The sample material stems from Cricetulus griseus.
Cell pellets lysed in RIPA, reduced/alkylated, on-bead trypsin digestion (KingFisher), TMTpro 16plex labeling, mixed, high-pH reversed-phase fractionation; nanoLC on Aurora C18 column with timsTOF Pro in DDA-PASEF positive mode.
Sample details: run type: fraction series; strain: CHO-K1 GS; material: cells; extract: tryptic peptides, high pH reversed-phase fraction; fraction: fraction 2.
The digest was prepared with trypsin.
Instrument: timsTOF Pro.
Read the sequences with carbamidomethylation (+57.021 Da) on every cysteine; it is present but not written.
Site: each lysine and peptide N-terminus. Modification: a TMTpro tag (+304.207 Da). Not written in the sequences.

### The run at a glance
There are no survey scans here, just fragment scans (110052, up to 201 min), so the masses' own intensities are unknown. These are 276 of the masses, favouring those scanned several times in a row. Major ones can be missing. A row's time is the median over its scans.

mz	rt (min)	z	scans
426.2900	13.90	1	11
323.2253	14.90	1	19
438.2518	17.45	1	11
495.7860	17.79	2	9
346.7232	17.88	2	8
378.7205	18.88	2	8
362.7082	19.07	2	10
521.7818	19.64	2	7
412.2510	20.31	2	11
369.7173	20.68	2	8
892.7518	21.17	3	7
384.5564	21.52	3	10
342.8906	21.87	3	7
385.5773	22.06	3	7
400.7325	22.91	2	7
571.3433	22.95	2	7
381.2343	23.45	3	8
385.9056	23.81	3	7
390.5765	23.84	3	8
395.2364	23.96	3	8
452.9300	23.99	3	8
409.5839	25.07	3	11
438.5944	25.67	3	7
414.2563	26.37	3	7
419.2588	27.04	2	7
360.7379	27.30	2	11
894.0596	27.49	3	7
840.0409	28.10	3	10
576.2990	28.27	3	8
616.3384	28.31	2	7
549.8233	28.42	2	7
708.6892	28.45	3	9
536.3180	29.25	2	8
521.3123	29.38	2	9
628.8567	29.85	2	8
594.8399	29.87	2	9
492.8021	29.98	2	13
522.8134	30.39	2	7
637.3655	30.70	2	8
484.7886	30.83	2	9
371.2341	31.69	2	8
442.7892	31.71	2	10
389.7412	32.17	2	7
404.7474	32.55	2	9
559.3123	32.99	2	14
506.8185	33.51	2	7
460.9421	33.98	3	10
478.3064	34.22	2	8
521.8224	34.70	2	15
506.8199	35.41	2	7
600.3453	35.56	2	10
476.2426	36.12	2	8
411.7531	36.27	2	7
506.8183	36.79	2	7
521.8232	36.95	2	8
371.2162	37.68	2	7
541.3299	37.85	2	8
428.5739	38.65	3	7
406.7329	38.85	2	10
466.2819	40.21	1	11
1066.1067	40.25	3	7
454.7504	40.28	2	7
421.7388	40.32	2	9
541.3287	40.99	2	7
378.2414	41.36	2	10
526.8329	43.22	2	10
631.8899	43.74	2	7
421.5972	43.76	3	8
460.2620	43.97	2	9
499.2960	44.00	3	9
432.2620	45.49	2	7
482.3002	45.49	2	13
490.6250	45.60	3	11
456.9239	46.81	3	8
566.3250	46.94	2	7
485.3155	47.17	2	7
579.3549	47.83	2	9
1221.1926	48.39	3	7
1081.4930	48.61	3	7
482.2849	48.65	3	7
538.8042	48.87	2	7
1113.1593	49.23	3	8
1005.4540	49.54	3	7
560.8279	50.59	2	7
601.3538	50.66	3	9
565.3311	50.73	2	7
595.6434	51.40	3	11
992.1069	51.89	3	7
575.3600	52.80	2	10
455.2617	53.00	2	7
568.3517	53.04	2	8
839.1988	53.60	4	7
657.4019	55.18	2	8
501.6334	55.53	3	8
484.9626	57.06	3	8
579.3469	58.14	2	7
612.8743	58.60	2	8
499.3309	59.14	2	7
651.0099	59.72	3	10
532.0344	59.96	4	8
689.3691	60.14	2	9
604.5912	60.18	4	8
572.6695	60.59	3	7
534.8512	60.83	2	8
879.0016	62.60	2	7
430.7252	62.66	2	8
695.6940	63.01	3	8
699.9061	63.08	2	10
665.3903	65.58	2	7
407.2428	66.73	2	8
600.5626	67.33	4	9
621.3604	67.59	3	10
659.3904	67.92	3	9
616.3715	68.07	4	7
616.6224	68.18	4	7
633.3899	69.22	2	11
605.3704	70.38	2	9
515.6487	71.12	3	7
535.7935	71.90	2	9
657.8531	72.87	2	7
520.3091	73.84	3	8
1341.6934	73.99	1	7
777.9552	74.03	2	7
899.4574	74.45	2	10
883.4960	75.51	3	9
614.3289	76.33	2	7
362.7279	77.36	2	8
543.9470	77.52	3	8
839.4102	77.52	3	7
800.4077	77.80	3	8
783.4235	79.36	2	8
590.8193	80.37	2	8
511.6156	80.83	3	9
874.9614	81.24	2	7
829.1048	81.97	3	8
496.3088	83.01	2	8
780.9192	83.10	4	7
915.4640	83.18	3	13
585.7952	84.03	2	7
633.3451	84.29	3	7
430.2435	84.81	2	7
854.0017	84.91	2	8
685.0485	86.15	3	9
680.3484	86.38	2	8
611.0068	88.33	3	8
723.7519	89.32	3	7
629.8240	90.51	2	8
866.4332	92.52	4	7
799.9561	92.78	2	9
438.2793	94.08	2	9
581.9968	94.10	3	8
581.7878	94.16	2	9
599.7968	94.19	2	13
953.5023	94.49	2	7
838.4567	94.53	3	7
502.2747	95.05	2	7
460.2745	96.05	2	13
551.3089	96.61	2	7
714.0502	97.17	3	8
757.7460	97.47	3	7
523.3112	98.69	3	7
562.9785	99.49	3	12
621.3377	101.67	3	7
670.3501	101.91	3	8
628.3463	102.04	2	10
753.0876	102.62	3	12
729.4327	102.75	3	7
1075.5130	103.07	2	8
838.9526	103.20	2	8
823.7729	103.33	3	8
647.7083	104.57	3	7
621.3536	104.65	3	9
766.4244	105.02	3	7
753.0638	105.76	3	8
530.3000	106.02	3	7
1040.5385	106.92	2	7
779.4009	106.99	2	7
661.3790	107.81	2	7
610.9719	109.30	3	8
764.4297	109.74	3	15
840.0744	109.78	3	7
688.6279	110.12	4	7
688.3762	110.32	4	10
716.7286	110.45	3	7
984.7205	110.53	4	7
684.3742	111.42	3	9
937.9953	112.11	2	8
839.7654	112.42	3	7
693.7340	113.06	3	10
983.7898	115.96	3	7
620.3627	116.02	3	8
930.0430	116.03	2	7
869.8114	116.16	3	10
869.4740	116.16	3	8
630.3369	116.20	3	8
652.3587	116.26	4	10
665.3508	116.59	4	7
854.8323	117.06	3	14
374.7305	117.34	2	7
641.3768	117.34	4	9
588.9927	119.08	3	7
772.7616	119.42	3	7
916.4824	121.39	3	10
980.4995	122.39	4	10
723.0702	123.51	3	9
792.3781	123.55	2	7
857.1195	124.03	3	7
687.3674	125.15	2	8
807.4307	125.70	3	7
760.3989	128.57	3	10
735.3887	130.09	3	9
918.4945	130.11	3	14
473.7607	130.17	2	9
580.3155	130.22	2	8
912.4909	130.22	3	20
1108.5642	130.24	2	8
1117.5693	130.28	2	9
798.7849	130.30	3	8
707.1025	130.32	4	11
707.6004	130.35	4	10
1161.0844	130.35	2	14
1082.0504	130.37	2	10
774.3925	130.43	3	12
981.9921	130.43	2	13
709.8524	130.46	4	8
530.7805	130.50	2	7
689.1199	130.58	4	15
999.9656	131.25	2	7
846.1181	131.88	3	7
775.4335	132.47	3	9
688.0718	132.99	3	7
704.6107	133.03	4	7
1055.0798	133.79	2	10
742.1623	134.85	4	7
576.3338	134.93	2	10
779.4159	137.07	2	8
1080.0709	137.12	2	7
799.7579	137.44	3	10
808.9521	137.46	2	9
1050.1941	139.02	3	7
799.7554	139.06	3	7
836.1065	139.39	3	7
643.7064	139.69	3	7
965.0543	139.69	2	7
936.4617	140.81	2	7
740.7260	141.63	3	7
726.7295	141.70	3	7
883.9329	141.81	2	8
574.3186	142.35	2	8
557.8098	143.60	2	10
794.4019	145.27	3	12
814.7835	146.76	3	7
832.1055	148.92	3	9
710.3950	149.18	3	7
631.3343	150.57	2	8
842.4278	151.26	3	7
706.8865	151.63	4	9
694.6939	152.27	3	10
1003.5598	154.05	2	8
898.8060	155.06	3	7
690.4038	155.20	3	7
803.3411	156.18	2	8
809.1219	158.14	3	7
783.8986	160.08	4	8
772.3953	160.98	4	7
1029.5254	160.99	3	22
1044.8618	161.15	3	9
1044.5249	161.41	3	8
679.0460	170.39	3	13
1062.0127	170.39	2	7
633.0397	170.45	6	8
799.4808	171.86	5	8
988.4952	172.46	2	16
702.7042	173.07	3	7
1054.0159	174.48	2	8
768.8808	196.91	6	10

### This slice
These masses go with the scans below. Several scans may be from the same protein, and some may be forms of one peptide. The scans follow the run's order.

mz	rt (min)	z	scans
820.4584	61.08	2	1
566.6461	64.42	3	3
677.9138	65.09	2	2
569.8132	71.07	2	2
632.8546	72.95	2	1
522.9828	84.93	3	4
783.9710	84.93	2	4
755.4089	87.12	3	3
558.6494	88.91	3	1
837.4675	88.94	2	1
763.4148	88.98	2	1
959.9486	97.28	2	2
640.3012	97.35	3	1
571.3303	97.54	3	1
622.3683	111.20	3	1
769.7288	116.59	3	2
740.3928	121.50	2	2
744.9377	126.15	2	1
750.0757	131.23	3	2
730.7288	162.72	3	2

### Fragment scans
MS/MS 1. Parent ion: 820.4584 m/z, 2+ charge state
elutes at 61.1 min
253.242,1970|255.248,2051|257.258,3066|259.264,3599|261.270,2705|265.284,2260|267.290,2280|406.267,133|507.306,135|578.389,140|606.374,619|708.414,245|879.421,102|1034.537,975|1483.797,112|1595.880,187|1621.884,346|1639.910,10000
Candidate peptides:
1) TTVPGGDQEK (85%)
From: FYVE and coiled-coil domain-containing protein 1 (I79_015451, G3HWT7)
Annotation:
253.242,1970 [?]|255.248,2051 [?]|257.258,3066 [?]|259.264,3599 [?]|261.270,2705 [?]|265.284,2260 [?]|267.290,2280 [?]|406.267,133 [?]|507.306,135 [b2]|578.389,140 [?]|606.374,619 [b3]|708.414,245 [y3]|879.421,102 [?]|1034.537,975 [y7]|1483.797,112 [?]|1595.880,187 [?]|1621.884,346 [?]|1639.910,10000 [parent]

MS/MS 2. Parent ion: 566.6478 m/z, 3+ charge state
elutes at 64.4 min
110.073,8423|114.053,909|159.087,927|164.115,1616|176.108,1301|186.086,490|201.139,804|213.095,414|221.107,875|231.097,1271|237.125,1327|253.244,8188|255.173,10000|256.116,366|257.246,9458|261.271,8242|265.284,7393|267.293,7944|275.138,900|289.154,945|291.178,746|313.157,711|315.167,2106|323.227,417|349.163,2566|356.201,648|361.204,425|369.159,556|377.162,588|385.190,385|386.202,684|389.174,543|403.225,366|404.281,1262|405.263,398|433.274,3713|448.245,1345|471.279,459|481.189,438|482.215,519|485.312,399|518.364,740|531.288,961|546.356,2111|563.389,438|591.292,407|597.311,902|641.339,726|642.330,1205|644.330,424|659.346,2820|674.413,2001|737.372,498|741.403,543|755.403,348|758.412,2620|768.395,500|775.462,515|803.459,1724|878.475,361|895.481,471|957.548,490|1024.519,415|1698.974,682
Candidate peptides:
1) QLQEHVQQLDR (99%)
From: FYVE and coiled-coil domain-containing protein 1 (I79_015451, G3HWT7)
Annotation:
110.073,8423 [H immonium]|114.053,909 [?]|159.087,927 [?]|164.115,1616 [?]|176.108,1301 [?]|186.086,490 [?]|201.139,804 [?]|213.095,414 [?]|221.107,875 [?]|231.097,1271 [?]|237.125,1327 [?]|253.244,8188 [?]|255.173,10000 [?]|256.116,366 [?]|257.246,9458 [?]|261.271,8242 [?]|265.284,7393 [?]|267.293,7944 [?]|275.138,900 [?]|289.154,945 [?]|291.178,746 [?]|313.157,711 [?]|315.167,2106 [?]|323.227,417 [?]|349.163,2566 [?]|356.201,648 [?]|361.204,425 [?]|369.159,556 [?]|377.162,588 [?]|385.190,385 [?]|386.202,684 [y3-NH3]|389.174,543 [?]|403.225,366 [y3]|404.281,1262 [?]|405.263,398 [?]|433.274,3713 [b1]|448.245,1345 [y7(2+)]|471.279,459 [?]|481.189,438 [?]|482.215,519 [?]|485.312,399 [?]|518.364,740 [a2]|531.288,961 [y4]|546.356,2111 [b2]|563.389,438 [?]|591.292,407 [?]|597.311,902 [?]|641.339,726 [y5-H2O]|642.330,1205 [y5-NH3]|644.330,424 [?]|659.346,2820 [y5]|674.413,2001 [b3]|737.372,498 [?]|741.403,543 [?]|755.403,348 [?]|758.412,2620 [y6]|768.395,500 [?]|775.462,515 [a4]|803.459,1724 [b4]|878.475,361 [?]|895.481,471 [y7]|957.548,490 [?]|1024.519,415 [y8]|1698.974,682 [?]

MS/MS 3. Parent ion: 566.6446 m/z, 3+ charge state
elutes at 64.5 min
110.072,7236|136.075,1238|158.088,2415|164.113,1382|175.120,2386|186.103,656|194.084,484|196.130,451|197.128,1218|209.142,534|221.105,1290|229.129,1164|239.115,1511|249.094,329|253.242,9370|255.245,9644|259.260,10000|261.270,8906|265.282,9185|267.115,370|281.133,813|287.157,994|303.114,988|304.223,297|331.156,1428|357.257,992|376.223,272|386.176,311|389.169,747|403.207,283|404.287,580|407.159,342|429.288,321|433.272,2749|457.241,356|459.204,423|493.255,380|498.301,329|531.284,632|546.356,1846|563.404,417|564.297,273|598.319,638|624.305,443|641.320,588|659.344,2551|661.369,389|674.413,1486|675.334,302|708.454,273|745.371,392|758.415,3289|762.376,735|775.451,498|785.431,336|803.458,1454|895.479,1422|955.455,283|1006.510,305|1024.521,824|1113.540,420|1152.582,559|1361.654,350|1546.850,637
The same precursor as scan 2 and at about the same time. Shared peaks include scan 2's b2, b3, b4, y4, y5, y6, y7 and y8.
Candidate peptides:
1) QLQEHVQQLDR (99%)
From: FYVE and coiled-coil domain-containing protein 1 (I79_015451, G3HWT7)
Annotation:
110.072,7236 [H immonium]|136.075,1238 [?]|158.088,2415 [?]|164.113,1382 [?]|175.120,2386 [y1]|186.103,656 [?]|194.084,484 [?]|196.130,451 [?]|197.128,1218 [?]|209.142,534 [?]|221.105,1290 [?]|229.129,1164 [?]|239.115,1511 [?]|249.094,329 [?]|253.242,9370 [?]|255.245,9644 [?]|259.260,10000 [?]|261.270,8906 [?]|265.282,9185 [?]|267.115,370 [?]|281.133,813 [?]|287.157,994 [?]|303.114,988 [?]|304.223,297 [?]|331.156,1428 [?]|357.257,992 [?]|376.223,272 [?]|386.176,311 [?]|389.169,747 [?]|403.207,283 [?]|404.287,580 [?]|407.159,342 [?]|429.288,321 [?]|433.272,2749 [b1]|457.241,356 [?]|459.204,423 [?]|493.255,380 [int HVQQ]|498.301,329 [?]|531.284,632 [y4]|546.356,1846 [b2]|563.404,417 [?]|564.297,273 [?]|598.319,638 [?]|624.305,443 [?]|641.320,588 [?]|659.344,2551 [y5]|661.369,389 [?]|674.413,1486 [b3]|675.334,302 [?]|708.454,273 [?]|745.371,392 [?]|758.415,3289 [y6]|762.376,735 [?]|775.451,498 [?]|785.431,336 [?]|803.458,1454 [b4]|895.479,1422 [y7]|955.455,283 [?]|1006.510,305 [y8-H2O]|1024.521,824 [y8]|1113.540,420 [?]|1152.582,559 [y9]|1361.654,350 [?]|1546.850,637 [?]

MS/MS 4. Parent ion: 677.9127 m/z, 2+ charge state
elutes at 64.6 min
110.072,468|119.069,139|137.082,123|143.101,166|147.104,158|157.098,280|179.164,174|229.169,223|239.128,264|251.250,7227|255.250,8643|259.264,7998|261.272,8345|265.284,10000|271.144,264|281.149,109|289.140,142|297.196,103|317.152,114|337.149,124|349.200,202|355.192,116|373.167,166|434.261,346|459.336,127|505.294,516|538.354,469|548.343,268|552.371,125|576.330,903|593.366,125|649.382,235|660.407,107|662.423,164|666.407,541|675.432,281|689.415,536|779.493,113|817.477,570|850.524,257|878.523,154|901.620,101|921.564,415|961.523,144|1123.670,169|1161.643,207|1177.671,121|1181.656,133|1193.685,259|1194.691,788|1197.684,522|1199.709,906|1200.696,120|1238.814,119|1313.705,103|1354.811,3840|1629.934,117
Candidate peptides:
1) EAALQSK (90%)
From: FYVE and coiled-coil domain-containing protein 1 (I79_015451, G3HWT7)
Annotation:
110.072,468 [?]|119.069,139 [?]|137.082,123 [?]|143.101,166 [?]|147.104,158 [?]|157.098,280 [?]|179.164,174 [?]|229.169,223 [?]|239.128,264 [?]|251.250,7227 [?]|255.250,8643 [?]|259.264,7998 [?]|261.272,8345 [?]|265.284,10000 [?]|271.144,264 [?]|281.149,109 [?]|289.140,142 [?]|297.196,103 [?]|317.152,114 [?]|337.149,124 [?]|349.200,202 [?]|355.192,116 [?]|373.167,166 [?]|434.261,346 [b1]|459.336,127 [?]|505.294,516 [b2]|538.354,469 [y2]|548.343,268 [a3]|552.371,125 [?]|576.330,903 [b3]|593.366,125 [?]|649.382,235 [y3-NH3]|660.407,107 [?]|662.423,164 [?]|666.407,541 [y3]|675.432,281 [?]|689.415,536 [b4]|779.493,113 [y4]|817.477,570 [b5]|850.524,257 [y5]|878.523,154 [?]|901.620,101 [?]|921.564,415 [y6]|961.523,144 [?]|1123.670,169 [?]|1161.643,207 [?]|1177.671,121 [?]|1181.656,133 [?]|1193.685,259 [?]|1194.691,788 [?]|1197.684,522 [?]|1199.709,906 [?]|1200.696,120 [?]|1238.814,119 [?]|1313.705,103 [?]|1354.811,3840 [parent]|1629.934,117 [?]

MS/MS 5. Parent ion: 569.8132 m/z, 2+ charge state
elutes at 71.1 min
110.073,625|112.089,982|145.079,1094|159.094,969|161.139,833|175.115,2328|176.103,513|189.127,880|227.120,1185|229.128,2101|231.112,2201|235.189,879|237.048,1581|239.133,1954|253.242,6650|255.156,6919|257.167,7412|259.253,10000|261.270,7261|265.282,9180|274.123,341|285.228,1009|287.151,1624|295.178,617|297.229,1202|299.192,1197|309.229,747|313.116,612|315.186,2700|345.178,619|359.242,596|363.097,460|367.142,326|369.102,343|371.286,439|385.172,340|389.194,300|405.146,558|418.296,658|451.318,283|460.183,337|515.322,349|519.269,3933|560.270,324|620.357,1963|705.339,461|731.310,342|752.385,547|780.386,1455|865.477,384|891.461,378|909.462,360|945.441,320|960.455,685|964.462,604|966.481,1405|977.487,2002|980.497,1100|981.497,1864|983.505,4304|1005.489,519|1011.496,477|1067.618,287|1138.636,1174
Candidate peptides:
1) LSDCLAR (85%)
From: FYVE and coiled-coil domain-containing protein 1 (I79_015451, G3HWT7)
Annotation:
110.073,625 [?]|112.089,982 [?]|145.079,1094 [?]|159.094,969 [?]|161.139,833 [?]|175.115,2328 [?]|176.103,513 [?]|189.127,880 [?]|227.120,1185 [?]|229.128,2101 [y2-NH3]|231.112,2201 [?]|235.189,879 [?]|237.048,1581 [?]|239.133,1954 [?]|253.242,6650 [?]|255.156,6919 [?]|257.167,7412 [?]|259.253,10000 [?]|261.270,7261 [?]|265.282,9180 [?]|274.123,341 [?]|285.228,1009 [?]|287.151,1624 [?]|295.178,617 [?]|297.229,1202 [?]|299.192,1197 [?]|309.229,747 [?]|313.116,612 [?]|315.186,2700 [?]|345.178,619 [?]|359.242,596 [y3]|363.097,460 [?]|367.142,326 [?]|369.102,343 [?]|371.286,439 [?]|385.172,340 [?]|389.194,300 [?]|405.146,558 [?]|418.296,658 [b1]|451.318,283 [?]|460.183,337 [?]|515.322,349 [?]|519.269,3933 [y4]|560.270,324 [?]|620.357,1963 [b3]|705.339,461 [?]|731.310,342 [?]|752.385,547 [?]|780.386,1455 [b4]|865.477,384 [?]|891.461,378 [?]|909.462,360 [?]|945.441,320 [?]|960.455,685 [?]|964.462,604 [?]|966.481,1405 [?]|977.487,2002 [?]|980.497,1100 [?]|981.497,1864 [?]|983.505,4304 [?]|1005.489,519 [?]|1011.496,477 [?]|1067.618,287 [?]|1138.636,1174 [?]

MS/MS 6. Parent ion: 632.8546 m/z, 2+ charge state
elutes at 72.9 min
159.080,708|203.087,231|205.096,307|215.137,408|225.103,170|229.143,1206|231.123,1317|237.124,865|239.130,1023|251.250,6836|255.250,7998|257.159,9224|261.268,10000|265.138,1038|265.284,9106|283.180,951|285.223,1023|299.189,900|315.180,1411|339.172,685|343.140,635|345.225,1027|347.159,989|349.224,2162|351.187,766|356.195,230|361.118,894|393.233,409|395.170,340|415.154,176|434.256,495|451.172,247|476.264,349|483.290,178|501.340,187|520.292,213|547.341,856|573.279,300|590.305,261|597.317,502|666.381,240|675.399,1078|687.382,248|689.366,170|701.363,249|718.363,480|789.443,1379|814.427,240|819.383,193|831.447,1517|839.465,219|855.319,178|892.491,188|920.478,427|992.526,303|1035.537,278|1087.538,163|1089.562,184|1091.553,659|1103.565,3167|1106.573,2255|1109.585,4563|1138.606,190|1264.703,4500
Candidate peptides:
1) ELQNMAVR (99%)
From: FYVE and coiled-coil domain-containing protein 1 (I79_015451, G3HWT7)
Annotation:
159.080,708 [?]|203.087,231 [?]|205.096,307 [?]|215.137,408 [?]|225.103,170 [?]|229.143,1206 [?]|231.123,1317 [?]|237.124,865 [?]|239.130,1023 [?]|251.250,6836 [?]|255.250,7998 [?]|257.159,9224 [y2-NH3]|261.268,10000 [?]|265.138,1038 [?]|265.284,9106 [?]|283.180,951 [?]|285.223,1023 [?]|299.189,900 [?]|315.180,1411 [?]|339.172,685 [?]|343.140,635 [?]|345.225,1027 [y3]|347.159,989 [?]|349.224,2162 [?]|351.187,766 [?]|356.195,230 [?]|361.118,894 [?]|393.233,409 [?]|395.170,340 [?]|415.154,176 [?]|434.256,495 [b1]|451.172,247 [?]|476.264,349 [y4]|483.290,178 [?]|501.340,187 [?]|520.292,213 [?]|547.341,856 [b2]|573.279,300 [y5-NH3]|590.305,261 [y5]|597.317,502 [?]|666.381,240 [?]|675.399,1078 [b3]|687.382,248 [?]|689.366,170 [?]|701.363,249 [?]|718.363,480 [y6]|789.443,1379 [b4]|814.427,240 [y7-NH3]|819.383,193 [?]|831.447,1517 [y7]|839.465,219 [?]|855.319,178 [?]|892.491,188 [a5]|920.478,427 [b5]|992.526,303 [?]|1035.537,278 [?]|1087.538,163 [?]|1089.562,184 [?]|1091.553,659 [?]|1103.565,3167 [?]|1106.573,2255 [?]|1109.585,4563 [?]|1138.606,190 [?]|1264.703,4500 [parent]

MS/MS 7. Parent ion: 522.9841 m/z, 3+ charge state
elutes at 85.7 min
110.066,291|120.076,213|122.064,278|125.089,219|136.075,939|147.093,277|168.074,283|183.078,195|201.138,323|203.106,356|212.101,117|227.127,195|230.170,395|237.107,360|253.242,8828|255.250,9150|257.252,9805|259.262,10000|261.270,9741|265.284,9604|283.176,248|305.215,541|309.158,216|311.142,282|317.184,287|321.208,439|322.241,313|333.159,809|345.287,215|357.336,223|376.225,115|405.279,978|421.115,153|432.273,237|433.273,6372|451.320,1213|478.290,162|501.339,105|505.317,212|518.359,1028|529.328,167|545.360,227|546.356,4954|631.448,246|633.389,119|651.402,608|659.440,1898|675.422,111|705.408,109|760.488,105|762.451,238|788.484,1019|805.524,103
Candidate peptides:
1) QLLEQEAK (98%)
From: FYVE and coiled-coil domain-containing protein 1 (I79_015451, G3HWT7)
Annotation:
110.066,291 [?]|120.076,213 [?]|122.064,278 [?]|125.089,219 [?]|136.075,939 [?]|147.093,277 [?]|168.074,283 [?]|183.078,195 [?]|201.138,323 [?]|203.106,356 [?]|212.101,117 [?]|227.127,195 [?]|230.170,395 [?]|237.107,360 [?]|253.242,8828 [?]|255.250,9150 [?]|257.252,9805 [?]|259.262,10000 [?]|261.270,9741 [?]|265.284,9604 [?]|283.176,248 [?]|305.215,541 [cleaved tag]|309.158,216 [?]|311.142,282 [?]|317.184,287 [?]|321.208,439 [?]|322.241,313 [?]|333.159,809 [?]|345.287,215 [?]|357.336,223 [?]|376.225,115 [?]|405.279,978 [a1]|421.115,153 [?]|432.273,237 [?]|433.273,6372 [b1]|451.320,1213 [y1]|478.290,162 [?]|501.339,105 [?]|505.317,212 [?]|518.359,1028 [a2]|529.328,167 [b2-NH3]|545.360,227 [?]|546.356,4954 [b2]|631.448,246 [a3]|633.389,119 [y3-H2O]|651.402,608 [y3]|659.440,1898 [b3]|675.422,111 [?]|705.408,109 [?]|760.488,105 [a4]|762.451,238 [?]|788.484,1019 [b4]|805.524,103 [?]

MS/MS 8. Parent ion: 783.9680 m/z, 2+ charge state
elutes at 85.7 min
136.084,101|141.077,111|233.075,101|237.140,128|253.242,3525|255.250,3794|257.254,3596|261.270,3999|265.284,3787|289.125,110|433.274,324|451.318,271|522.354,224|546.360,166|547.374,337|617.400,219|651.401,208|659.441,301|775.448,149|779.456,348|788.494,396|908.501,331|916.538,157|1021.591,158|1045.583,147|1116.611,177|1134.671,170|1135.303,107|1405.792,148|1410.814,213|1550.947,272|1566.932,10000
Same neutral mass as scan 7, in a different charge state and at about the same time. Recurring here: scan 7's b1, b2, b3, b4, y1 and y3.
Candidate peptides:
1) QLLEQEAK (90%)
From: FYVE and coiled-coil domain-containing protein 1 (I79_015451, G3HWT7)
Annotation:
136.084,101 [?]|141.077,111 [?]|233.075,101 [?]|237.140,128 [?]|253.242,3525 [?]|255.250,3794 [?]|257.254,3596 [?]|261.270,3999 [?]|265.284,3787 [?]|289.125,110 [?]|433.274,324 [b1]|451.318,271 [y1]|522.354,224 [y2]|546.360,166 [b2]|547.374,337 [?]|617.400,219 [?]|651.401,208 [y3]|659.441,301 [b3]|775.448,149 [parent-NH3(2+)]|779.456,348 [y4]|788.494,396 [b4]|908.501,331 [y5]|916.538,157 [b5]|1021.591,158 [y6]|1045.583,147 [b6]|1116.611,177 [b7]|1134.671,170 [y7]|1135.303,107 [?]|1405.792,148 [?]|1410.814,213 [?]|1550.947,272 [?]|1566.932,10000 [parent]

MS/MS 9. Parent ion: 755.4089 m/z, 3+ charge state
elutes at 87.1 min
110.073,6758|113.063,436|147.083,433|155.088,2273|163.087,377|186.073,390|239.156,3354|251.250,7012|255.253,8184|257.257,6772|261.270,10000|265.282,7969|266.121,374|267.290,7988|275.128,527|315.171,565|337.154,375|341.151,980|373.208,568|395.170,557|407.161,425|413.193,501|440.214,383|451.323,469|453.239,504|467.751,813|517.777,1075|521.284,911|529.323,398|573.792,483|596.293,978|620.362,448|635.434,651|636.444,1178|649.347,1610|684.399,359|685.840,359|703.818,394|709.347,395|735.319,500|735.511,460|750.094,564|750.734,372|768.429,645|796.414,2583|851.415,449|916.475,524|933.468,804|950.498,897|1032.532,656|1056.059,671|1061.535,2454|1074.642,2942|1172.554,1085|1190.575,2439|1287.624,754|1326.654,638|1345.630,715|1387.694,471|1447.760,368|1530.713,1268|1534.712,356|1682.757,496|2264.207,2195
Candidate peptides:
1) DTQFHQEPGADVALK (99%)
From: FYVE and coiled-coil domain-containing protein 1 (I79_015451, G3HWT7)
Annotation:
110.073,6758 [H immonium]|113.063,436 [?]|147.083,433 [?]|155.088,2273 [?]|163.087,377 [?]|186.073,390 [?]|239.156,3354 [?]|251.250,7012 [?]|255.253,8184 [?]|257.257,6772 [?]|261.270,10000 [?]|265.282,7969 [?]|266.121,374 [?]|267.290,7988 [?]|275.128,527 [?]|315.171,565 [?]|337.154,375 [?]|341.151,980 [?]|373.208,568 [?]|395.170,557 [?]|407.161,425 [?]|413.193,501 [int QFH]|440.214,383 [int PGADV]|451.323,469 [y1]|453.239,504 [?]|467.751,813 [?]|517.777,1075 [?]|521.284,911 [b2]|529.323,398 [y8-NH3(2+)]|573.792,483 [?]|596.293,978 [?]|620.362,448 [?]|635.434,651 [y3]|636.444,1178 [?]|649.347,1610 [b3]|684.399,359 [?]|685.840,359 [?]|703.818,394 [?]|709.347,395 [?]|735.319,500 [?]|735.511,460 [?]|750.094,564 [?]|750.734,372 [?]|768.429,645 [?]|796.414,2583 [b4]|851.415,449 [?]|916.475,524 [?]|933.468,804 [b5]|950.498,897 [?]|1032.532,656 [?]|1056.059,671 [?]|1061.535,2454 [b6]|1074.642,2942 [y8]|1172.554,1085 [b7-H2O]|1190.575,2439 [b7]|1287.624,754 [b8]|1326.654,638 [b9-H2O]|1345.630,715 [?]|1387.694,471 [?]|1447.760,368 [?]|1530.713,1268 [b11]|1534.712,356 [?]|1682.757,496 [?]|2264.207,2195 [parent]

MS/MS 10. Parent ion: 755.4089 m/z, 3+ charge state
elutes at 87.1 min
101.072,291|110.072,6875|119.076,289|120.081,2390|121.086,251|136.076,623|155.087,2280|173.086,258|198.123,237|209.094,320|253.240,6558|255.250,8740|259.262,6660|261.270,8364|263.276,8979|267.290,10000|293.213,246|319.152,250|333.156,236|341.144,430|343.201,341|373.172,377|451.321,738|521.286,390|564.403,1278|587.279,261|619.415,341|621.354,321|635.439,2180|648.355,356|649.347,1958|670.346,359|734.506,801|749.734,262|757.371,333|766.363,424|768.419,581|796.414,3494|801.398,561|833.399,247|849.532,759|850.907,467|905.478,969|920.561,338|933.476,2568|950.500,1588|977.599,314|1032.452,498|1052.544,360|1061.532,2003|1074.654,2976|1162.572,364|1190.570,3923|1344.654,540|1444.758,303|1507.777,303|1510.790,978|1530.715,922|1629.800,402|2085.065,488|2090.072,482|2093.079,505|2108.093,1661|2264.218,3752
Same precursor as scan 9 and at about the same time. The peaks in common include scan 9's b4, b5, b6, b7, b11, y1, y3 and y8.
Candidate peptides:
1) DTQFHQEPGADVALK (99%)
From: FYVE and coiled-coil domain-containing protein 1 (I79_015451, G3HWT7)
Annotation:
101.072,291 [Q immonium]|110.072,6875 [H immonium]|119.076,289 [?]|120.081,2390 [F immonium]|121.086,251 [F immonium iso1]|136.076,623 [?]|155.087,2280 [?]|173.086,258 [?]|198.123,237 [?]|209.094,320 [?]|253.240,6558 [?]|255.250,8740 [?]|259.262,6660 [?]|261.270,8364 [?]|263.276,8979 [?]|267.290,10000 [?]|293.213,246 [?]|319.152,250 [?]|333.156,236 [?]|341.144,430 [int PGAD]|343.201,341 [?]|373.172,377 [?]|451.321,738 [y1]|521.286,390 [b2]|564.403,1278 [y2]|587.279,261 [b7-NH3(2+)]|619.415,341 [?]|621.354,321 [a3]|635.439,2180 [y3]|648.355,356 [?]|649.347,1958 [b3]|670.346,359 [?]|734.506,801 [y4]|749.734,262 [parent-NH3(3+)]|757.371,333 [?]|766.363,424 [?]|768.419,581 [a4]|796.414,3494 [b4]|801.398,561 [?]|833.399,247 [?]|849.532,759 [y5]|850.907,467 [b13(2+)]|905.478,969 [a5]|920.561,338 [y6]|933.476,2568 [b5]|950.500,1588 [?]|977.599,314 [y7]|1032.452,498 [?]|1052.544,360 [?]|1061.532,2003 [b6]|1074.654,2976 [y8]|1162.572,364 [a7]|1190.570,3923 [b7]|1344.654,540 [b9]|1444.758,303 [?]|1507.777,303 [?]|1510.790,978 [?]|1530.715,922 [b11]|1629.800,402 [b12]|2085.065,488 [?]|2090.072,482 [?]|2093.079,505 [?]|2108.093,1661 [?]|2264.218,3752 [parent]

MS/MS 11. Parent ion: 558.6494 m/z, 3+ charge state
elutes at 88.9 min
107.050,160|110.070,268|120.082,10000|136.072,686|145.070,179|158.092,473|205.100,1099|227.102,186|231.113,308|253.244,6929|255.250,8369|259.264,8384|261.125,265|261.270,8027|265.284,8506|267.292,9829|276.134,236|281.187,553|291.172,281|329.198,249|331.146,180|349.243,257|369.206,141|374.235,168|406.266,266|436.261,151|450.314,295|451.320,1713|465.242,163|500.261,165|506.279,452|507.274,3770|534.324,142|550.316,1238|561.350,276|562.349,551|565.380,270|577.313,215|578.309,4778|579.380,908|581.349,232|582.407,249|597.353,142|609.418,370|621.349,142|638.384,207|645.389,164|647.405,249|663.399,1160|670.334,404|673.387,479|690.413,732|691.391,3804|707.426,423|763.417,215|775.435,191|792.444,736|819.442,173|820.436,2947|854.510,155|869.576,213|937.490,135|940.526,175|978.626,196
Candidate peptides:
1) SDALEFQQK (99%)
From: FYVE and coiled-coil domain-containing protein 1 (I79_015451, G3HWT7)
Annotation:
107.050,160 [?]|110.070,268 [?]|120.082,10000 [F immonium]|136.072,686 [?]|145.070,179 [?]|158.092,473 [?]|205.100,1099 [?]|227.102,186 [?]|231.113,308 [?]|253.244,6929 [?]|255.250,8369 [?]|259.264,8384 [?]|261.125,265 [?]|261.270,8027 [?]|265.284,8506 [?]|267.292,9829 [?]|276.134,236 [?]|281.187,553 [?]|291.172,281 [?]|329.198,249 [?]|331.146,180 [?]|349.243,257 [?]|369.206,141 [?]|374.235,168 [?]|406.266,266 [?]|436.261,151 [?]|450.314,295 [?]|451.320,1713 [y1]|465.242,163 [?]|500.261,165 [?]|506.279,452 [?]|507.274,3770 [b2]|534.324,142 [?]|550.316,1238 [a3]|561.350,276 [?]|562.349,551 [y2-NH3]|565.380,270 [?]|577.313,215 [?]|578.309,4778 [b3]|579.380,908 [y2]|581.349,232 [?]|582.407,249 [?]|597.353,142 [?]|609.418,370 [?]|621.349,142 [?]|638.384,207 [?]|645.389,164 [?]|647.405,249 [?]|663.399,1160 [a4]|670.334,404 [?]|673.387,479 [b4-H2O]|690.413,732 [y3-NH3]|691.391,3804 [b4]|707.426,423 [y3]|763.417,215 [?]|775.435,191 [?]|792.444,736 [a5]|819.442,173 [?]|820.436,2947 [b5]|854.510,155 [y4]|869.576,213 [?]|937.490,135 [?]|940.526,175 [?]|978.626,196 [?]

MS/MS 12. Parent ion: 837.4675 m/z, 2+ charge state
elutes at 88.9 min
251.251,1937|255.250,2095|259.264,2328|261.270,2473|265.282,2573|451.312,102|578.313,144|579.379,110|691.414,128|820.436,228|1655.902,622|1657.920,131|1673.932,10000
Same neutral mass as scan 11, in a different charge state and at about the same time. Shared peaks include scan 11's b3, b5, y1 and y2.
Candidate peptides:
1) SDALEFQQK (90%)
From: FYVE and coiled-coil domain-containing protein 1 (I79_015451, G3HWT7)
Annotation:
251.251,1937 [?]|255.250,2095 [?]|259.264,2328 [?]|261.270,2473 [?]|265.282,2573 [?]|451.312,102 [y1]|578.313,144 [b3]|579.379,110 [y2]|691.414,128 [?]|820.436,228 [b5]|1655.902,622 [?]|1657.920,131 [?]|1673.932,10000 [parent]

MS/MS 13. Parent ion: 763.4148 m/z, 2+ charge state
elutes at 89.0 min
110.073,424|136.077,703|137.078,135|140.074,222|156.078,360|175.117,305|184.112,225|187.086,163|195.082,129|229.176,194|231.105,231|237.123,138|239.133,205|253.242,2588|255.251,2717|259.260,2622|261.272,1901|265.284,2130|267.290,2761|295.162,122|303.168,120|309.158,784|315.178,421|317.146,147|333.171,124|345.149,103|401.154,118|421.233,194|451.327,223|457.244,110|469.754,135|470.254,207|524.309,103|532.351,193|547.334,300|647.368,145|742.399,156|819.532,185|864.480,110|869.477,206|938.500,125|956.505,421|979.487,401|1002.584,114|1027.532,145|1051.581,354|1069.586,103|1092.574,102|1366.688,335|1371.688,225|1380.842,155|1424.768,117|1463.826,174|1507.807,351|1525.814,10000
Candidate peptides:
1) GHQELSLPQVN (65%)
From: FYVE and coiled-coil domain-containing protein 1 (I79_015451, G3HWT7), if the peptide is right
Annotation:
110.073,424 [H immonium]|136.077,703 [?]|137.078,135 [?]|140.074,222 [?]|156.078,360 [?]|175.117,305 [?]|184.112,225 [?]|187.086,163 [?]|195.082,129 [?]|229.176,194 [?]|231.105,231 [?]|237.123,138 [?]|239.133,205 [?]|253.242,2588 [?]|255.251,2717 [?]|259.260,2622 [?]|261.272,1901 [?]|265.284,2130 [?]|267.290,2761 [?]|295.162,122 [?]|303.168,120 [?]|309.158,784 [?]|315.178,421 [?]|317.146,147 [?]|333.171,124 [?]|345.149,103 [?]|401.154,118 [?]|421.233,194 [?]|451.327,223 [?]|457.244,110 [y4]|469.754,135 [b6-H2O(2+)]|470.254,207 [?]|524.309,103 [?]|532.351,193 [?]|547.334,300 [?]|647.368,145 [?]|742.399,156 [?]|819.532,185 [?]|864.480,110 [?]|869.477,206 [b5]|938.500,125 [b6-H2O]|956.505,421 [b6]|979.487,401 [?]|1002.584,114 [?]|1027.532,145 [y9]|1051.581,354 [b7-H2O]|1069.586,103 [b7]|1092.574,102 [?]|1366.688,335 [?]|1371.688,225 [?]|1380.842,155 [?]|1424.768,117 [?]|1463.826,174 [?]|1507.807,351 [?]|1525.814,10000 [parent]

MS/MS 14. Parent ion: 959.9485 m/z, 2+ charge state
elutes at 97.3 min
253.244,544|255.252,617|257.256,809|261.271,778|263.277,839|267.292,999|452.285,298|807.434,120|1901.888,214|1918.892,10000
Candidate peptides:
1) FPSGNYPSCLDDSR (60%)
From: Glutathione S-transferase LANCL1 (I79_005333, G3H4X0), if the peptide is right
Annotation:
253.244,544 [?]|255.252,617 [?]|257.256,809 [?]|261.271,778 [?]|263.277,839 [?]|267.292,999 [?]|452.285,298 [b1]|807.434,120 [b5]|1901.888,214 [?]|1918.892,10000 [parent]

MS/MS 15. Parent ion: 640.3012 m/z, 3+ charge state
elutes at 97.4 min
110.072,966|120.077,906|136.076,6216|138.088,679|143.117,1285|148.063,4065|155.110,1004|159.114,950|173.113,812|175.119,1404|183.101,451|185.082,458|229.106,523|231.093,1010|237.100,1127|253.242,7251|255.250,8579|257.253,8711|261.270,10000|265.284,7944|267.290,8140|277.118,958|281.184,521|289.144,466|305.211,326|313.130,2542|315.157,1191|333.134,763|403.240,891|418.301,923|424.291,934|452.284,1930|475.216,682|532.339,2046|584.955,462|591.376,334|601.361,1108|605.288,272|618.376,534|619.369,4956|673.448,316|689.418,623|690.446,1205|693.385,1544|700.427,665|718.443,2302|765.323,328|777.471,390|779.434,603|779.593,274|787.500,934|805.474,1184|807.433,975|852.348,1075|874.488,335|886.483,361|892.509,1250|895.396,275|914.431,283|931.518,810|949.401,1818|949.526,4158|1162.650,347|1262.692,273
Candidate peptides:
1) FPSGNYPSCLDDSR (90%)
From: Glutathione S-transferase LANCL1 (I79_005333, G3H4X0)
Annotation:
110.072,966 [?]|120.077,906 [?]|136.076,6216 [Y immonium]|138.088,679 [?]|143.117,1285 [?]|148.063,4065 [?]|155.110,1004 [?]|159.114,950 [?]|173.113,812 [?]|175.119,1404 [y1]|183.101,451 [?]|185.082,458 [?]|229.106,523 [?]|231.093,1010 [?]|237.100,1127 [?]|253.242,7251 [?]|255.250,8579 [?]|257.253,8711 [?]|261.270,10000 [?]|265.284,7944 [?]|267.290,8140 [?]|277.118,958 [?]|281.184,521 [?]|289.144,466 [?]|305.211,326 [?]|313.130,2542 [?]|315.157,1191 [?]|333.134,763 [?]|403.240,891 [?]|418.301,923 [?]|424.291,934 [a1]|452.284,1930 [b1]|475.216,682 [?]|532.339,2046 [?]|584.955,462 [?]|591.376,334 [?]|601.361,1108 [?]|605.288,272 [y5]|618.376,534 [?]|619.369,4956 [?]|673.448,316 [?]|689.418,623 [?]|690.446,1205 [?]|693.385,1544 [b4]|700.427,665 [?]|718.443,2302 [?]|765.323,328 [y6]|777.471,390 [?]|779.434,603 [a5]|779.593,274 [?]|787.500,934 [?]|805.474,1184 [?]|807.433,975 [b5]|852.348,1075 [y7]|874.488,335 [?]|886.483,361 [?]|892.509,1250 [?]|895.396,275 [?]|914.431,283 [?]|931.518,810 [?]|949.401,1818 [y8]|949.526,4158 [?]|1162.650,347 [?]|1262.692,273 [?]

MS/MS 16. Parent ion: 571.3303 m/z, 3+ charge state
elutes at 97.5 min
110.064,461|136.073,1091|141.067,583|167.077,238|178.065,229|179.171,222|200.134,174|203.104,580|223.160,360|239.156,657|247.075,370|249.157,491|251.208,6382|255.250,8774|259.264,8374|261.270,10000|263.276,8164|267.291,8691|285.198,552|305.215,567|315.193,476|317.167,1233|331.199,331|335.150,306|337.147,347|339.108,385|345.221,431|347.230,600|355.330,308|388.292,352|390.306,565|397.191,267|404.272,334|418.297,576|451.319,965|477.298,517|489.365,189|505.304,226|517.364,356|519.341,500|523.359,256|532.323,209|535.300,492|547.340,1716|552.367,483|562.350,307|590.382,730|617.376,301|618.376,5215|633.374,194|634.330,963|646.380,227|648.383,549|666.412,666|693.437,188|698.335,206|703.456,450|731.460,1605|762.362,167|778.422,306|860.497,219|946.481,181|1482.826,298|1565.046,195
Candidate peptides:
1) LEALEGENTK (99%)
From: FYVE and coiled-coil domain-containing protein 1 (I79_015451, G3HWT7)
Annotation:
110.064,461 [?]|136.073,1091 [?]|141.067,583 [?]|167.077,238 [?]|178.065,229 [?]|179.171,222 [?]|200.134,174 [?]|203.104,580 [?]|223.160,360 [?]|239.156,657 [?]|247.075,370 [?]|249.157,491 [?]|251.208,6382 [?]|255.250,8774 [?]|259.264,8374 [?]|261.270,10000 [?]|263.276,8164 [?]|267.291,8691 [?]|285.198,552 [?]|305.215,567 [cleaved tag]|315.193,476 [?]|317.167,1233 [?]|331.199,331 [?]|335.150,306 [?]|337.147,347 [?]|339.108,385 [?]|345.221,431 [?]|347.230,600 [?]|355.330,308 [?]|388.292,352 [?]|390.306,565 [a1]|397.191,267 [?]|404.272,334 [?]|418.297,576 [b1]|451.319,965 [y1]|477.298,517 [?]|489.365,189 [?]|505.304,226 [?]|517.364,356 [?]|519.341,500 [a2]|523.359,256 [?]|532.323,209 [?]|535.300,492 [?]|547.340,1716 [b2]|552.367,483 [y2]|562.350,307 [?]|590.382,730 [a3]|617.376,301 [?]|618.376,5215 [b3]|633.374,194 [?]|634.330,963 [?]|646.380,227 [?]|648.383,549 [?]|666.412,666 [y3]|693.437,188 [?]|698.335,206 [?]|703.456,450 [?]|731.460,1605 [b4]|762.362,167 [?]|778.422,306 [y4-NH3]|860.497,219 [b5]|946.481,181 [?]|1482.826,298 [?]|1565.046,195 [?]

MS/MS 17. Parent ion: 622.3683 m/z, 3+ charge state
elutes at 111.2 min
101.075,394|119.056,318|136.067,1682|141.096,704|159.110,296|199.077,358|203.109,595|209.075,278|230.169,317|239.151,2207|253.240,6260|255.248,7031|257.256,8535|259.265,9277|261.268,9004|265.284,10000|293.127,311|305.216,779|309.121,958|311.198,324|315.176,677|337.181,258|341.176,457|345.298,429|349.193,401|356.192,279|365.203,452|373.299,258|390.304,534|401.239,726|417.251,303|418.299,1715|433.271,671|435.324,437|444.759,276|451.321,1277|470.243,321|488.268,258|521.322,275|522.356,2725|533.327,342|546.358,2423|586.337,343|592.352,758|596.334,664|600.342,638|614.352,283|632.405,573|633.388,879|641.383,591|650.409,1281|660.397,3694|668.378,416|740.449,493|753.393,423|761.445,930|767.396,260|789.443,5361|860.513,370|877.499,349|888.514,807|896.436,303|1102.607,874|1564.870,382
Candidate peptides:
1) LQNEVVDLQAK (99%)
From: FYVE and coiled-coil domain-containing protein 1 (I79_015451, G3HWT7)
Annotation:
101.075,394 [?]|119.056,318 [?]|136.067,1682 [?]|141.096,704 [?]|159.110,296 [?]|199.077,358 [?]|203.109,595 [?]|209.075,278 [?]|230.169,317 [?]|239.151,2207 [?]|253.240,6260 [?]|255.248,7031 [?]|257.256,8535 [?]|259.265,9277 [?]|261.268,9004 [?]|265.284,10000 [?]|293.127,311 [?]|305.216,779 [cleaved tag]|309.121,958 [?]|311.198,324 [?]|315.176,677 [?]|337.181,258 [?]|341.176,457 [?]|345.298,429 [?]|349.193,401 [?]|356.192,279 [?]|365.203,452 [?]|373.299,258 [?]|390.304,534 [a1]|401.239,726 [?]|417.251,303 [?]|418.299,1715 [b1]|433.271,671 [?]|435.324,437 [?]|444.759,276 [?]|451.321,1277 [y1]|470.243,321 [?]|488.268,258 [?]|521.322,275 [?]|522.356,2725 [y2]|533.327,342 [?]|546.358,2423 [b2]|586.337,343 [?]|592.352,758 [?]|596.334,664 [?]|600.342,638 [?]|614.352,283 [?]|632.405,573 [a3]|633.388,879 [y3-NH3]|641.383,591 [?]|650.409,1281 [y3]|660.397,3694 [b3]|668.378,416 [?]|740.449,493 [?]|753.393,423 [?]|761.445,930 [a4]|767.396,260 [?]|789.443,5361 [b4]|860.513,370 [y5-H2O]|877.499,349 [?]|888.514,807 [b5]|896.436,303 [?]|1102.607,874 [b7]|1564.870,382 [?]

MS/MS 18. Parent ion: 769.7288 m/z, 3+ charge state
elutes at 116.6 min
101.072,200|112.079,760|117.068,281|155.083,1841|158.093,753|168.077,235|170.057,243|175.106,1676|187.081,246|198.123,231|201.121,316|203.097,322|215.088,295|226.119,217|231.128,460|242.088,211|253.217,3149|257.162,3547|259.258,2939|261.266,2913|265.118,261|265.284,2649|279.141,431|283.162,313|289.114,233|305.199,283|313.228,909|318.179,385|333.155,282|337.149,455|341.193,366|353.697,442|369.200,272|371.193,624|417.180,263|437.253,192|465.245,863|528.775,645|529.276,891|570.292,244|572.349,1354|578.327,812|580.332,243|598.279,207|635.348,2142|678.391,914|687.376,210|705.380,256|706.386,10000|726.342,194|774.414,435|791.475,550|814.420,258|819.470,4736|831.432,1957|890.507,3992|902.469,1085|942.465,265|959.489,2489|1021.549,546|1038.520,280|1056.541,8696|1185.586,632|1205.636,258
Candidate peptides:
1) CIGAIAMTEPGAGSDLQGVR (99%)
From: Glutathione S-transferase LANCL1 (I79_005333, G3H4X0)
Annotation:
101.072,200 [Q immonium]|112.079,760 [?]|117.068,281 [?]|155.083,1841 [int PG]|158.093,753 [y1-NH3]|168.077,235 [?]|170.057,243 [?]|175.106,1676 [?]|187.081,246 [?]|198.123,231 [?]|201.121,316 [?]|203.097,322 [?]|215.088,295 [?]|226.119,217 [int PGA]|231.128,460 [?]|242.088,211 [?]|253.217,3149 [?]|257.162,3547 [y2-NH3]|259.258,2939 [?]|261.266,2913 [?]|265.118,261 [?]|265.284,2649 [?]|279.141,431 [?]|283.162,313 [?]|289.114,233 [?]|305.199,283 [?]|313.228,909 [?]|318.179,385 [?]|333.155,282 [?]|337.149,455 [?]|341.193,366 [?]|353.697,442 [?]|369.200,272 [?]|371.193,624 [?]|417.180,263 [?]|437.253,192 [a1]|465.245,863 [b1]|528.775,645 [y11(2+)]|529.276,891 [?]|570.292,244 [?]|572.349,1354 [y5]|578.327,812 [b2]|580.332,243 [?]|598.279,207 [?]|635.348,2142 [b3]|678.391,914 [a4]|687.376,210 [y6]|705.380,256 [?]|706.386,10000 [b4]|726.342,194 [?]|774.414,435 [y7]|791.475,550 [a5]|814.420,258 [?]|819.470,4736 [b5]|831.432,1957 [y8]|890.507,3992 [b6]|902.469,1085 [y9]|942.465,265 [y10-NH3]|959.489,2489 [y10]|1021.549,546 [b7]|1038.520,280 [y11-H2O]|1056.541,8696 [y11]|1185.586,632 [y12]|1205.636,258 [?]

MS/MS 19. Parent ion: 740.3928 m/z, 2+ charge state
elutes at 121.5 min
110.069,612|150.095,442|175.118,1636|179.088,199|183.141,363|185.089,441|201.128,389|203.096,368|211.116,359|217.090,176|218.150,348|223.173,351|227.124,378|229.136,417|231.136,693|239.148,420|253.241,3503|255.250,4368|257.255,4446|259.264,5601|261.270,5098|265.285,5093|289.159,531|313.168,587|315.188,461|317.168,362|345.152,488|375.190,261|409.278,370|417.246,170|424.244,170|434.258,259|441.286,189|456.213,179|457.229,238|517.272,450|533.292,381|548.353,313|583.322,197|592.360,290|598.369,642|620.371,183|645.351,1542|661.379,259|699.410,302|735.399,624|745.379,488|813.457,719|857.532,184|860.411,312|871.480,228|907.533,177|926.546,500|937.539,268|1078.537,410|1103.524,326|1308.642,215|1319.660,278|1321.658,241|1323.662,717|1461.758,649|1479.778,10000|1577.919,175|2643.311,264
Candidate peptides:
1) MLADLDDLNR (90%)
From: FYVE and coiled-coil domain-containing protein 1 (I79_015451, G3HWT7)
Annotation:
110.069,612 [?]|150.095,442 [?]|175.118,1636 [y1]|179.088,199 [?]|183.141,363 [?]|185.089,441 [?]|201.128,389 [?]|203.096,368 [?]|211.116,359 [?]|217.090,176 [?]|218.150,348 [?]|223.173,351 [?]|227.124,378 [?]|229.136,417 [?]|231.136,693 [?]|239.148,420 [?]|253.241,3503 [?]|255.250,4368 [?]|257.255,4446 [?]|259.264,5601 [?]|261.270,5098 [?]|265.285,5093 [?]|289.159,531 [y2]|313.168,587 [?]|315.188,461 [?]|317.168,362 [?]|345.152,488 [?]|375.190,261 [?]|409.278,370 [?]|417.246,170 [?]|424.244,170 [?]|434.258,259 [?]|441.286,189 [?]|456.213,179 [?]|457.229,238 [?]|517.272,450 [y4]|533.292,381 [?]|548.353,313 [?]|583.322,197 [?]|592.360,290 [?]|598.369,642 [?]|620.371,183 [b3]|645.351,1542 [?]|661.379,259 [?]|699.410,302 [?]|735.399,624 [b4]|745.379,488 [y6]|813.457,719 [?]|857.532,184 [?]|860.411,312 [y7]|871.480,228 [?]|907.533,177 [?]|926.546,500 [?]|937.539,268 [?]|1078.537,410 [b7]|1103.524,326 [?]|1308.642,215 [?]|1319.660,278 [?]|1321.658,241 [?]|1323.662,717 [?]|1461.758,649 [?]|1479.778,10000 [parent]|1577.919,175 [?]|2643.311,264 [?]

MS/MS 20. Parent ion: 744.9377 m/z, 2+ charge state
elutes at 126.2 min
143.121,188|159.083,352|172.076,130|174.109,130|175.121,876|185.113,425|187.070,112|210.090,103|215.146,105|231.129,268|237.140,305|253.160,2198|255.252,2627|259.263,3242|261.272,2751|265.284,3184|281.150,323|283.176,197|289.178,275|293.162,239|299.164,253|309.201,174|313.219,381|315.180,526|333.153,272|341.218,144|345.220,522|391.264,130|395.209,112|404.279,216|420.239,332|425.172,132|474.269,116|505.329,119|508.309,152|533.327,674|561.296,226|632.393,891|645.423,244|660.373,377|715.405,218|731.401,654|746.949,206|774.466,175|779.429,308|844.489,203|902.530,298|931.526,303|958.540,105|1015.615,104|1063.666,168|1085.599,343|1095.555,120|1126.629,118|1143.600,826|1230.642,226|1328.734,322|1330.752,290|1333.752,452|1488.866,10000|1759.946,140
Candidate peptides:
1) VGALEQLAEVR (90%)
From: FYVE and coiled-coil domain-containing protein 1 (I79_015451, G3HWT7)
Annotation:
143.121,188 [?]|159.083,352 [?]|172.076,130 [?]|174.109,130 [?]|175.121,876 [y1]|185.113,425 [?]|187.070,112 [?]|210.090,103 [?]|215.146,105 [?]|231.129,268 [?]|237.140,305 [?]|253.160,2198 [?]|255.252,2627 [?]|259.263,3242 [?]|261.272,2751 [?]|265.284,3184 [?]|281.150,323 [?]|283.176,197 [?]|289.178,275 [?]|293.162,239 [?]|299.164,253 [?]|309.201,174 [?]|313.219,381 [?]|315.180,526 [?]|333.153,272 [?]|341.218,144 [?]|345.220,522 [?]|391.264,130 [?]|395.209,112 [?]|404.279,216 [b1]|420.239,332 [?]|425.172,132 [?]|474.269,116 [y4]|505.329,119 [?]|508.309,152 [?]|533.327,674 [?]|561.296,226 [?]|632.393,891 [?]|645.423,244 [b4]|660.373,377 [?]|715.405,218 [y6]|731.401,654 [?]|746.949,206 [?]|774.466,175 [b5]|779.429,308 [?]|844.489,203 [?]|902.530,298 [b6]|931.526,303 [?]|958.540,105 [?]|1015.615,104 [b7]|1063.666,168 [?]|1085.599,343 [y10]|1095.555,120 [?]|1126.629,118 [?]|1143.600,826 [?]|1230.642,226 [?]|1328.734,322 [?]|1330.752,290 [?]|1333.752,452 [?]|1488.866,10000 [?]|1759.946,140 [?]

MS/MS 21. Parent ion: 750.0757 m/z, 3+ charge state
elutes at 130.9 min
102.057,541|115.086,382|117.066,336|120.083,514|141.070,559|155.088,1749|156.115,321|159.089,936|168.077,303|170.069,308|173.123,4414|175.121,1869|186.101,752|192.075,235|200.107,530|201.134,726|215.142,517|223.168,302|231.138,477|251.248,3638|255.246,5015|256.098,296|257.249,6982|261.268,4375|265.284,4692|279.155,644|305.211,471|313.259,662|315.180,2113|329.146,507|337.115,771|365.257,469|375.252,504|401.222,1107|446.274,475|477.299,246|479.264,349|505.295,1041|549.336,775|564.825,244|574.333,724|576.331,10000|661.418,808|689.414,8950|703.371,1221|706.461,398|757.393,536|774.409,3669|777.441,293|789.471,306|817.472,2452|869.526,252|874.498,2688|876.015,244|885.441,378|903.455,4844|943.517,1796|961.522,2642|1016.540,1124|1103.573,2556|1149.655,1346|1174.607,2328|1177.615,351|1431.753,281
Candidate peptides:
1) EAAIQGSLASLEAEQASIR (99%)
From: FYVE and coiled-coil domain-containing protein 1 (I79_015451, G3HWT7)
Annotation:
102.057,541 [?]|115.086,382 [?]|117.066,336 [?]|120.083,514 [?]|141.070,559 [?]|155.088,1749 [?]|156.115,321 [?]|159.089,936 [?]|168.077,303 [?]|170.069,308 [?]|173.123,4414 [?]|175.121,1869 [y1]|186.101,752 [?]|192.075,235 [?]|200.107,530 [?]|201.134,726 [?]|215.142,517 [?]|223.168,302 [?]|231.138,477 [?]|251.248,3638 [?]|255.246,5015 [?]|256.098,296 [?]|257.249,6982 [?]|261.268,4375 [?]|265.284,4692 [?]|279.155,644 [y5-NH3(2+)]|305.211,471 [?]|313.259,662 [?]|315.180,2113 [?]|329.146,507 [int AEQ]|337.115,771 [?]|365.257,469 [?]|375.252,504 [?]|401.222,1107 [?]|446.274,475 [y4]|477.299,246 [a2]|479.264,349 [?]|505.295,1041 [b2]|549.336,775 [?]|564.825,244 [?]|574.333,724 [y5]|576.331,10000 [b3]|661.418,808 [a4]|689.414,8950 [b4]|703.371,1221 [y6]|706.461,398 [?]|757.393,536 [y7-NH3]|774.409,3669 [y7]|777.441,293 [?]|789.471,306 [?]|817.472,2452 [b5]|869.526,252 [?]|874.498,2688 [b6]|876.015,244 [?]|885.441,378 [y8-H2O]|903.455,4844 [y8]|943.517,1796 [b7-H2O]|961.522,2642 [b7]|1016.540,1124 [y9]|1103.573,2556 [y10]|1149.655,1346 [?]|1174.607,2328 [y11]|1177.615,351 [?]|1431.753,281 [y14]

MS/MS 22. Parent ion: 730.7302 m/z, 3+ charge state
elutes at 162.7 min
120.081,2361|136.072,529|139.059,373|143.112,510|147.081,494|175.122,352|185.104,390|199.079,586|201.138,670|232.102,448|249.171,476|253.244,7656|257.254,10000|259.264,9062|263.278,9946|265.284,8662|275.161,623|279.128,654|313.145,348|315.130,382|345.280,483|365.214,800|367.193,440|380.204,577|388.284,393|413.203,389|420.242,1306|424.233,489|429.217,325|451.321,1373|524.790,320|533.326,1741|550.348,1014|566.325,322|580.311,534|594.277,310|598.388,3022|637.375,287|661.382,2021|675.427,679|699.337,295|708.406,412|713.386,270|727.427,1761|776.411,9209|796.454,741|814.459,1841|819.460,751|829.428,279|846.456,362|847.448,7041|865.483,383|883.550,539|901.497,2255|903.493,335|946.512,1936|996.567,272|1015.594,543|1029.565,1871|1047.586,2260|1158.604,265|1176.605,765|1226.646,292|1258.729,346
Candidate peptides:
1) DLQDAVTELSSEFK (99%)
From: FYVE and coiled-coil domain-containing protein 1 (I79_015451, G3HWT7)
Annotation:
120.081,2361 [F immonium]|136.072,529 [?]|139.059,373 [?]|143.112,510 [?]|147.081,494 [?]|175.122,352 [?]|185.104,390 [?]|199.079,586 [?]|201.138,670 [?]|232.102,448 [?]|249.171,476 [?]|253.244,7656 [?]|257.254,10000 [?]|259.264,9062 [?]|263.278,9946 [?]|265.284,8662 [?]|275.161,623 [?]|279.128,654 [?]|313.145,348 [?]|315.130,382 [int QDA]|345.280,483 [?]|365.214,800 [?]|367.193,440 [?]|380.204,577 [?]|388.284,393 [?]|413.203,389 [?]|420.242,1306 [b1]|424.233,489 [?]|429.217,325 [?]|451.321,1373 [y1]|524.790,320 [?]|533.326,1741 [b2]|550.348,1014 [?]|566.325,322 [?]|580.311,534 [?]|594.277,310 [?]|598.388,3022 [y2]|637.375,287 [?]|661.382,2021 [b3]|675.427,679 [?]|699.337,295 [?]|708.406,412 [?]|713.386,270 [?]|727.427,1761 [y3]|776.411,9209 [b4]|796.454,741 [y4-H2O]|814.459,1841 [y4]|819.460,751 [?]|829.428,279 [y12(2+)]|846.456,362 [?]|847.448,7041 [b5]|865.483,383 [?]|883.550,539 [?]|901.497,2255 [y5]|903.493,335 [?]|946.512,1936 [b6]|996.567,272 [y6-H2O]|1015.594,543 [?]|1029.565,1871 [b7-H2O]|1047.586,2260 [?]|1158.604,265 [b8-H2O]|1176.605,765 [b8]|1226.646,292 [y8-H2O]|1258.729,346 [?]

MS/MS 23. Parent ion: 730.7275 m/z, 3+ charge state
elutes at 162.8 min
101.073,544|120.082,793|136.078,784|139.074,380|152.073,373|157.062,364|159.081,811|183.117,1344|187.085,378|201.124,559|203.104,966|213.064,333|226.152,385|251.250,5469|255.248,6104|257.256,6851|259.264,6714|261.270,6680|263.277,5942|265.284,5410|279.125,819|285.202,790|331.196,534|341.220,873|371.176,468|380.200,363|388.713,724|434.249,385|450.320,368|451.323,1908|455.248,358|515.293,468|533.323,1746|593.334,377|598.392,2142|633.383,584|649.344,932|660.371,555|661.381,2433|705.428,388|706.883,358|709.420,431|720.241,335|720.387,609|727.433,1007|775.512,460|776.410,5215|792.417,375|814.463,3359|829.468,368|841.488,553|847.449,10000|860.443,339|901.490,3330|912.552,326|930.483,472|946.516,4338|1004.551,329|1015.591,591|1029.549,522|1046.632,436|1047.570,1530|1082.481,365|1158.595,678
The same precursor as scan 22 and at about the same time. Shared peaks include that scan's b4, b5, b6, y1, y2, y3, y4 and y5.
Candidate peptides:
1) DLQDAVTELSSEFK (99%)
From: FYVE and coiled-coil domain-containing protein 1 (I79_015451, G3HWT7)
Annotation:
101.073,544 [?]|120.082,793 [F immonium]|136.078,784 [?]|139.074,380 [?]|152.073,373 [?]|157.062,364 [?]|159.081,811 [?]|183.117,1344 [?]|187.085,378 [?]|201.124,559 [?]|203.104,966 [?]|213.064,333 [?]|226.152,385 [?]|251.250,5469 [?]|255.248,6104 [?]|257.256,6851 [?]|259.264,6714 [?]|261.270,6680 [?]|263.277,5942 [?]|265.284,5410 [?]|279.125,819 [?]|285.202,790 [?]|331.196,534 [?]|341.220,873 [?]|371.176,468 [?]|380.200,363 [?]|388.713,724 [?]|434.249,385 [?]|450.320,368 [?]|451.323,1908 [y1]|455.248,358 [?]|515.293,468 [?]|533.323,1746 [b2]|593.334,377 [?]|598.392,2142 [y2]|633.383,584 [a3]|649.344,932 [?]|660.371,555 [?]|661.381,2433 [b3]|705.428,388 [?]|706.883,358 [?]|709.420,431 [y3-H2O]|720.241,335 [?]|720.387,609 [?]|727.433,1007 [y3]|775.512,460 [?]|776.410,5215 [b4]|792.417,375 [?]|814.463,3359 [y4]|829.468,368 [?]|841.488,553 [?]|847.449,10000 [b5]|860.443,339 [?]|901.490,3330 [y5]|912.552,326 [?]|930.483,472 [?]|946.516,4338 [b6]|1004.551,329 [?]|1015.591,591 [?]|1029.549,522 [b7-H2O]|1046.632,436 [?]|1047.570,1530 [b7]|1082.481,365 [?]|1158.595,678 [b8-H2O]

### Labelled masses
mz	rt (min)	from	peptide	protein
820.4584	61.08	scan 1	TTVPGGDQEK	FYVE and coiled-coil domain-containing protein 1 (G3HWT7)
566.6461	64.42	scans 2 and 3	QLQEHVQQLDR	FYVE and coiled-coil domain-containing protein 1 (G3HWT7)
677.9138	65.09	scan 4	EAALQSK	FYVE and coiled-coil domain-containing protein 1 (G3HWT7)
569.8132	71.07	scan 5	LSDCLAR	FYVE and coiled-coil domain-containing protein 1 (G3HWT7)
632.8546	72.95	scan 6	ELQNMAVR	FYVE and coiled-coil domain-containing protein 1 (G3HWT7)
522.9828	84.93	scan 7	QLLEQEAK	FYVE and coiled-coil domain-containing protein 1 (G3HWT7)
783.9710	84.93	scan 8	QLLEQEAK	FYVE and coiled-coil domain-containing protein 1 (G3HWT7)
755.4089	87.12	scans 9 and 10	DTQFHQEPGADVALK	FYVE and coiled-coil domain-containing protein 1 (G3HWT7)
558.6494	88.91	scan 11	SDALEFQQK	FYVE and coiled-coil domain-containing protein 1 (G3HWT7)
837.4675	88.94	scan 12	SDALEFQQK	FYVE and coiled-coil domain-containing protein 1 (G3HWT7)
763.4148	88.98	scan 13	GHQELSLPQVN (uncertain)	FYVE and coiled-coil domain-containing protein 1 (G3HWT7), if the peptide is right
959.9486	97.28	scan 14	FPSGNYPSCLDDSR (uncertain)	Glutathione S-transferase LANCL1 (G3H4X0), if the peptide is right
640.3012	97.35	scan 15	FPSGNYPSCLDDSR	Glutathione S-transferase LANCL1 (G3H4X0)
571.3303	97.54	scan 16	LEALEGENTK	FYVE and coiled-coil domain-containing protein 1 (G3HWT7)
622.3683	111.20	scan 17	LQNEVVDLQAK	FYVE and coiled-coil domain-containing protein 1 (G3HWT7)
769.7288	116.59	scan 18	CIGAIAMTEPGAGSDLQGVR	Glutathione S-transferase LANCL1 (G3H4X0)
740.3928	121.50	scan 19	MLADLDDLNR	FYVE and coiled-coil domain-containing protein 1 (G3HWT7)
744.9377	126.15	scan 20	VGALEQLAEVR	FYVE and coiled-coil domain-containing protein 1 (G3HWT7)
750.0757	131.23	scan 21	EAAIQGSLASLEAEQASIR	FYVE and coiled-coil domain-containing protein 1 (G3HWT7)
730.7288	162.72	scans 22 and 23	DLQDAVTELSSEFK	FYVE and coiled-coil domain-containing protein 1 (G3HWT7)

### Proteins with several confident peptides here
- Scans 1, 2, 3, 4, 5, 6, 7, 8, 9, 10, 11, 12, 16, 17, 19, 20, 21, 22 and 23: 14 peptides of FYVE and coiled-coil domain-containing protein 1 (I79_015451, G3HWT7). These scans cover residues 54-67, 285-295, 396-402, 406-420, 428-437, 523-530, 571-581, 619-628, 639-646, 668-686, 714-720, 798-808, 1133-1142 and 1165-1173 of its 1488 residues. Scan 13 may belong here too.
- Scans 15 and 18: 2 peptides of Glutathione S-transferase LANCL1 (I79_005333, G3H4X0). These scans cover residues 230-243 and 500-519 of its 1055 residues. Scan 14 may belong here too.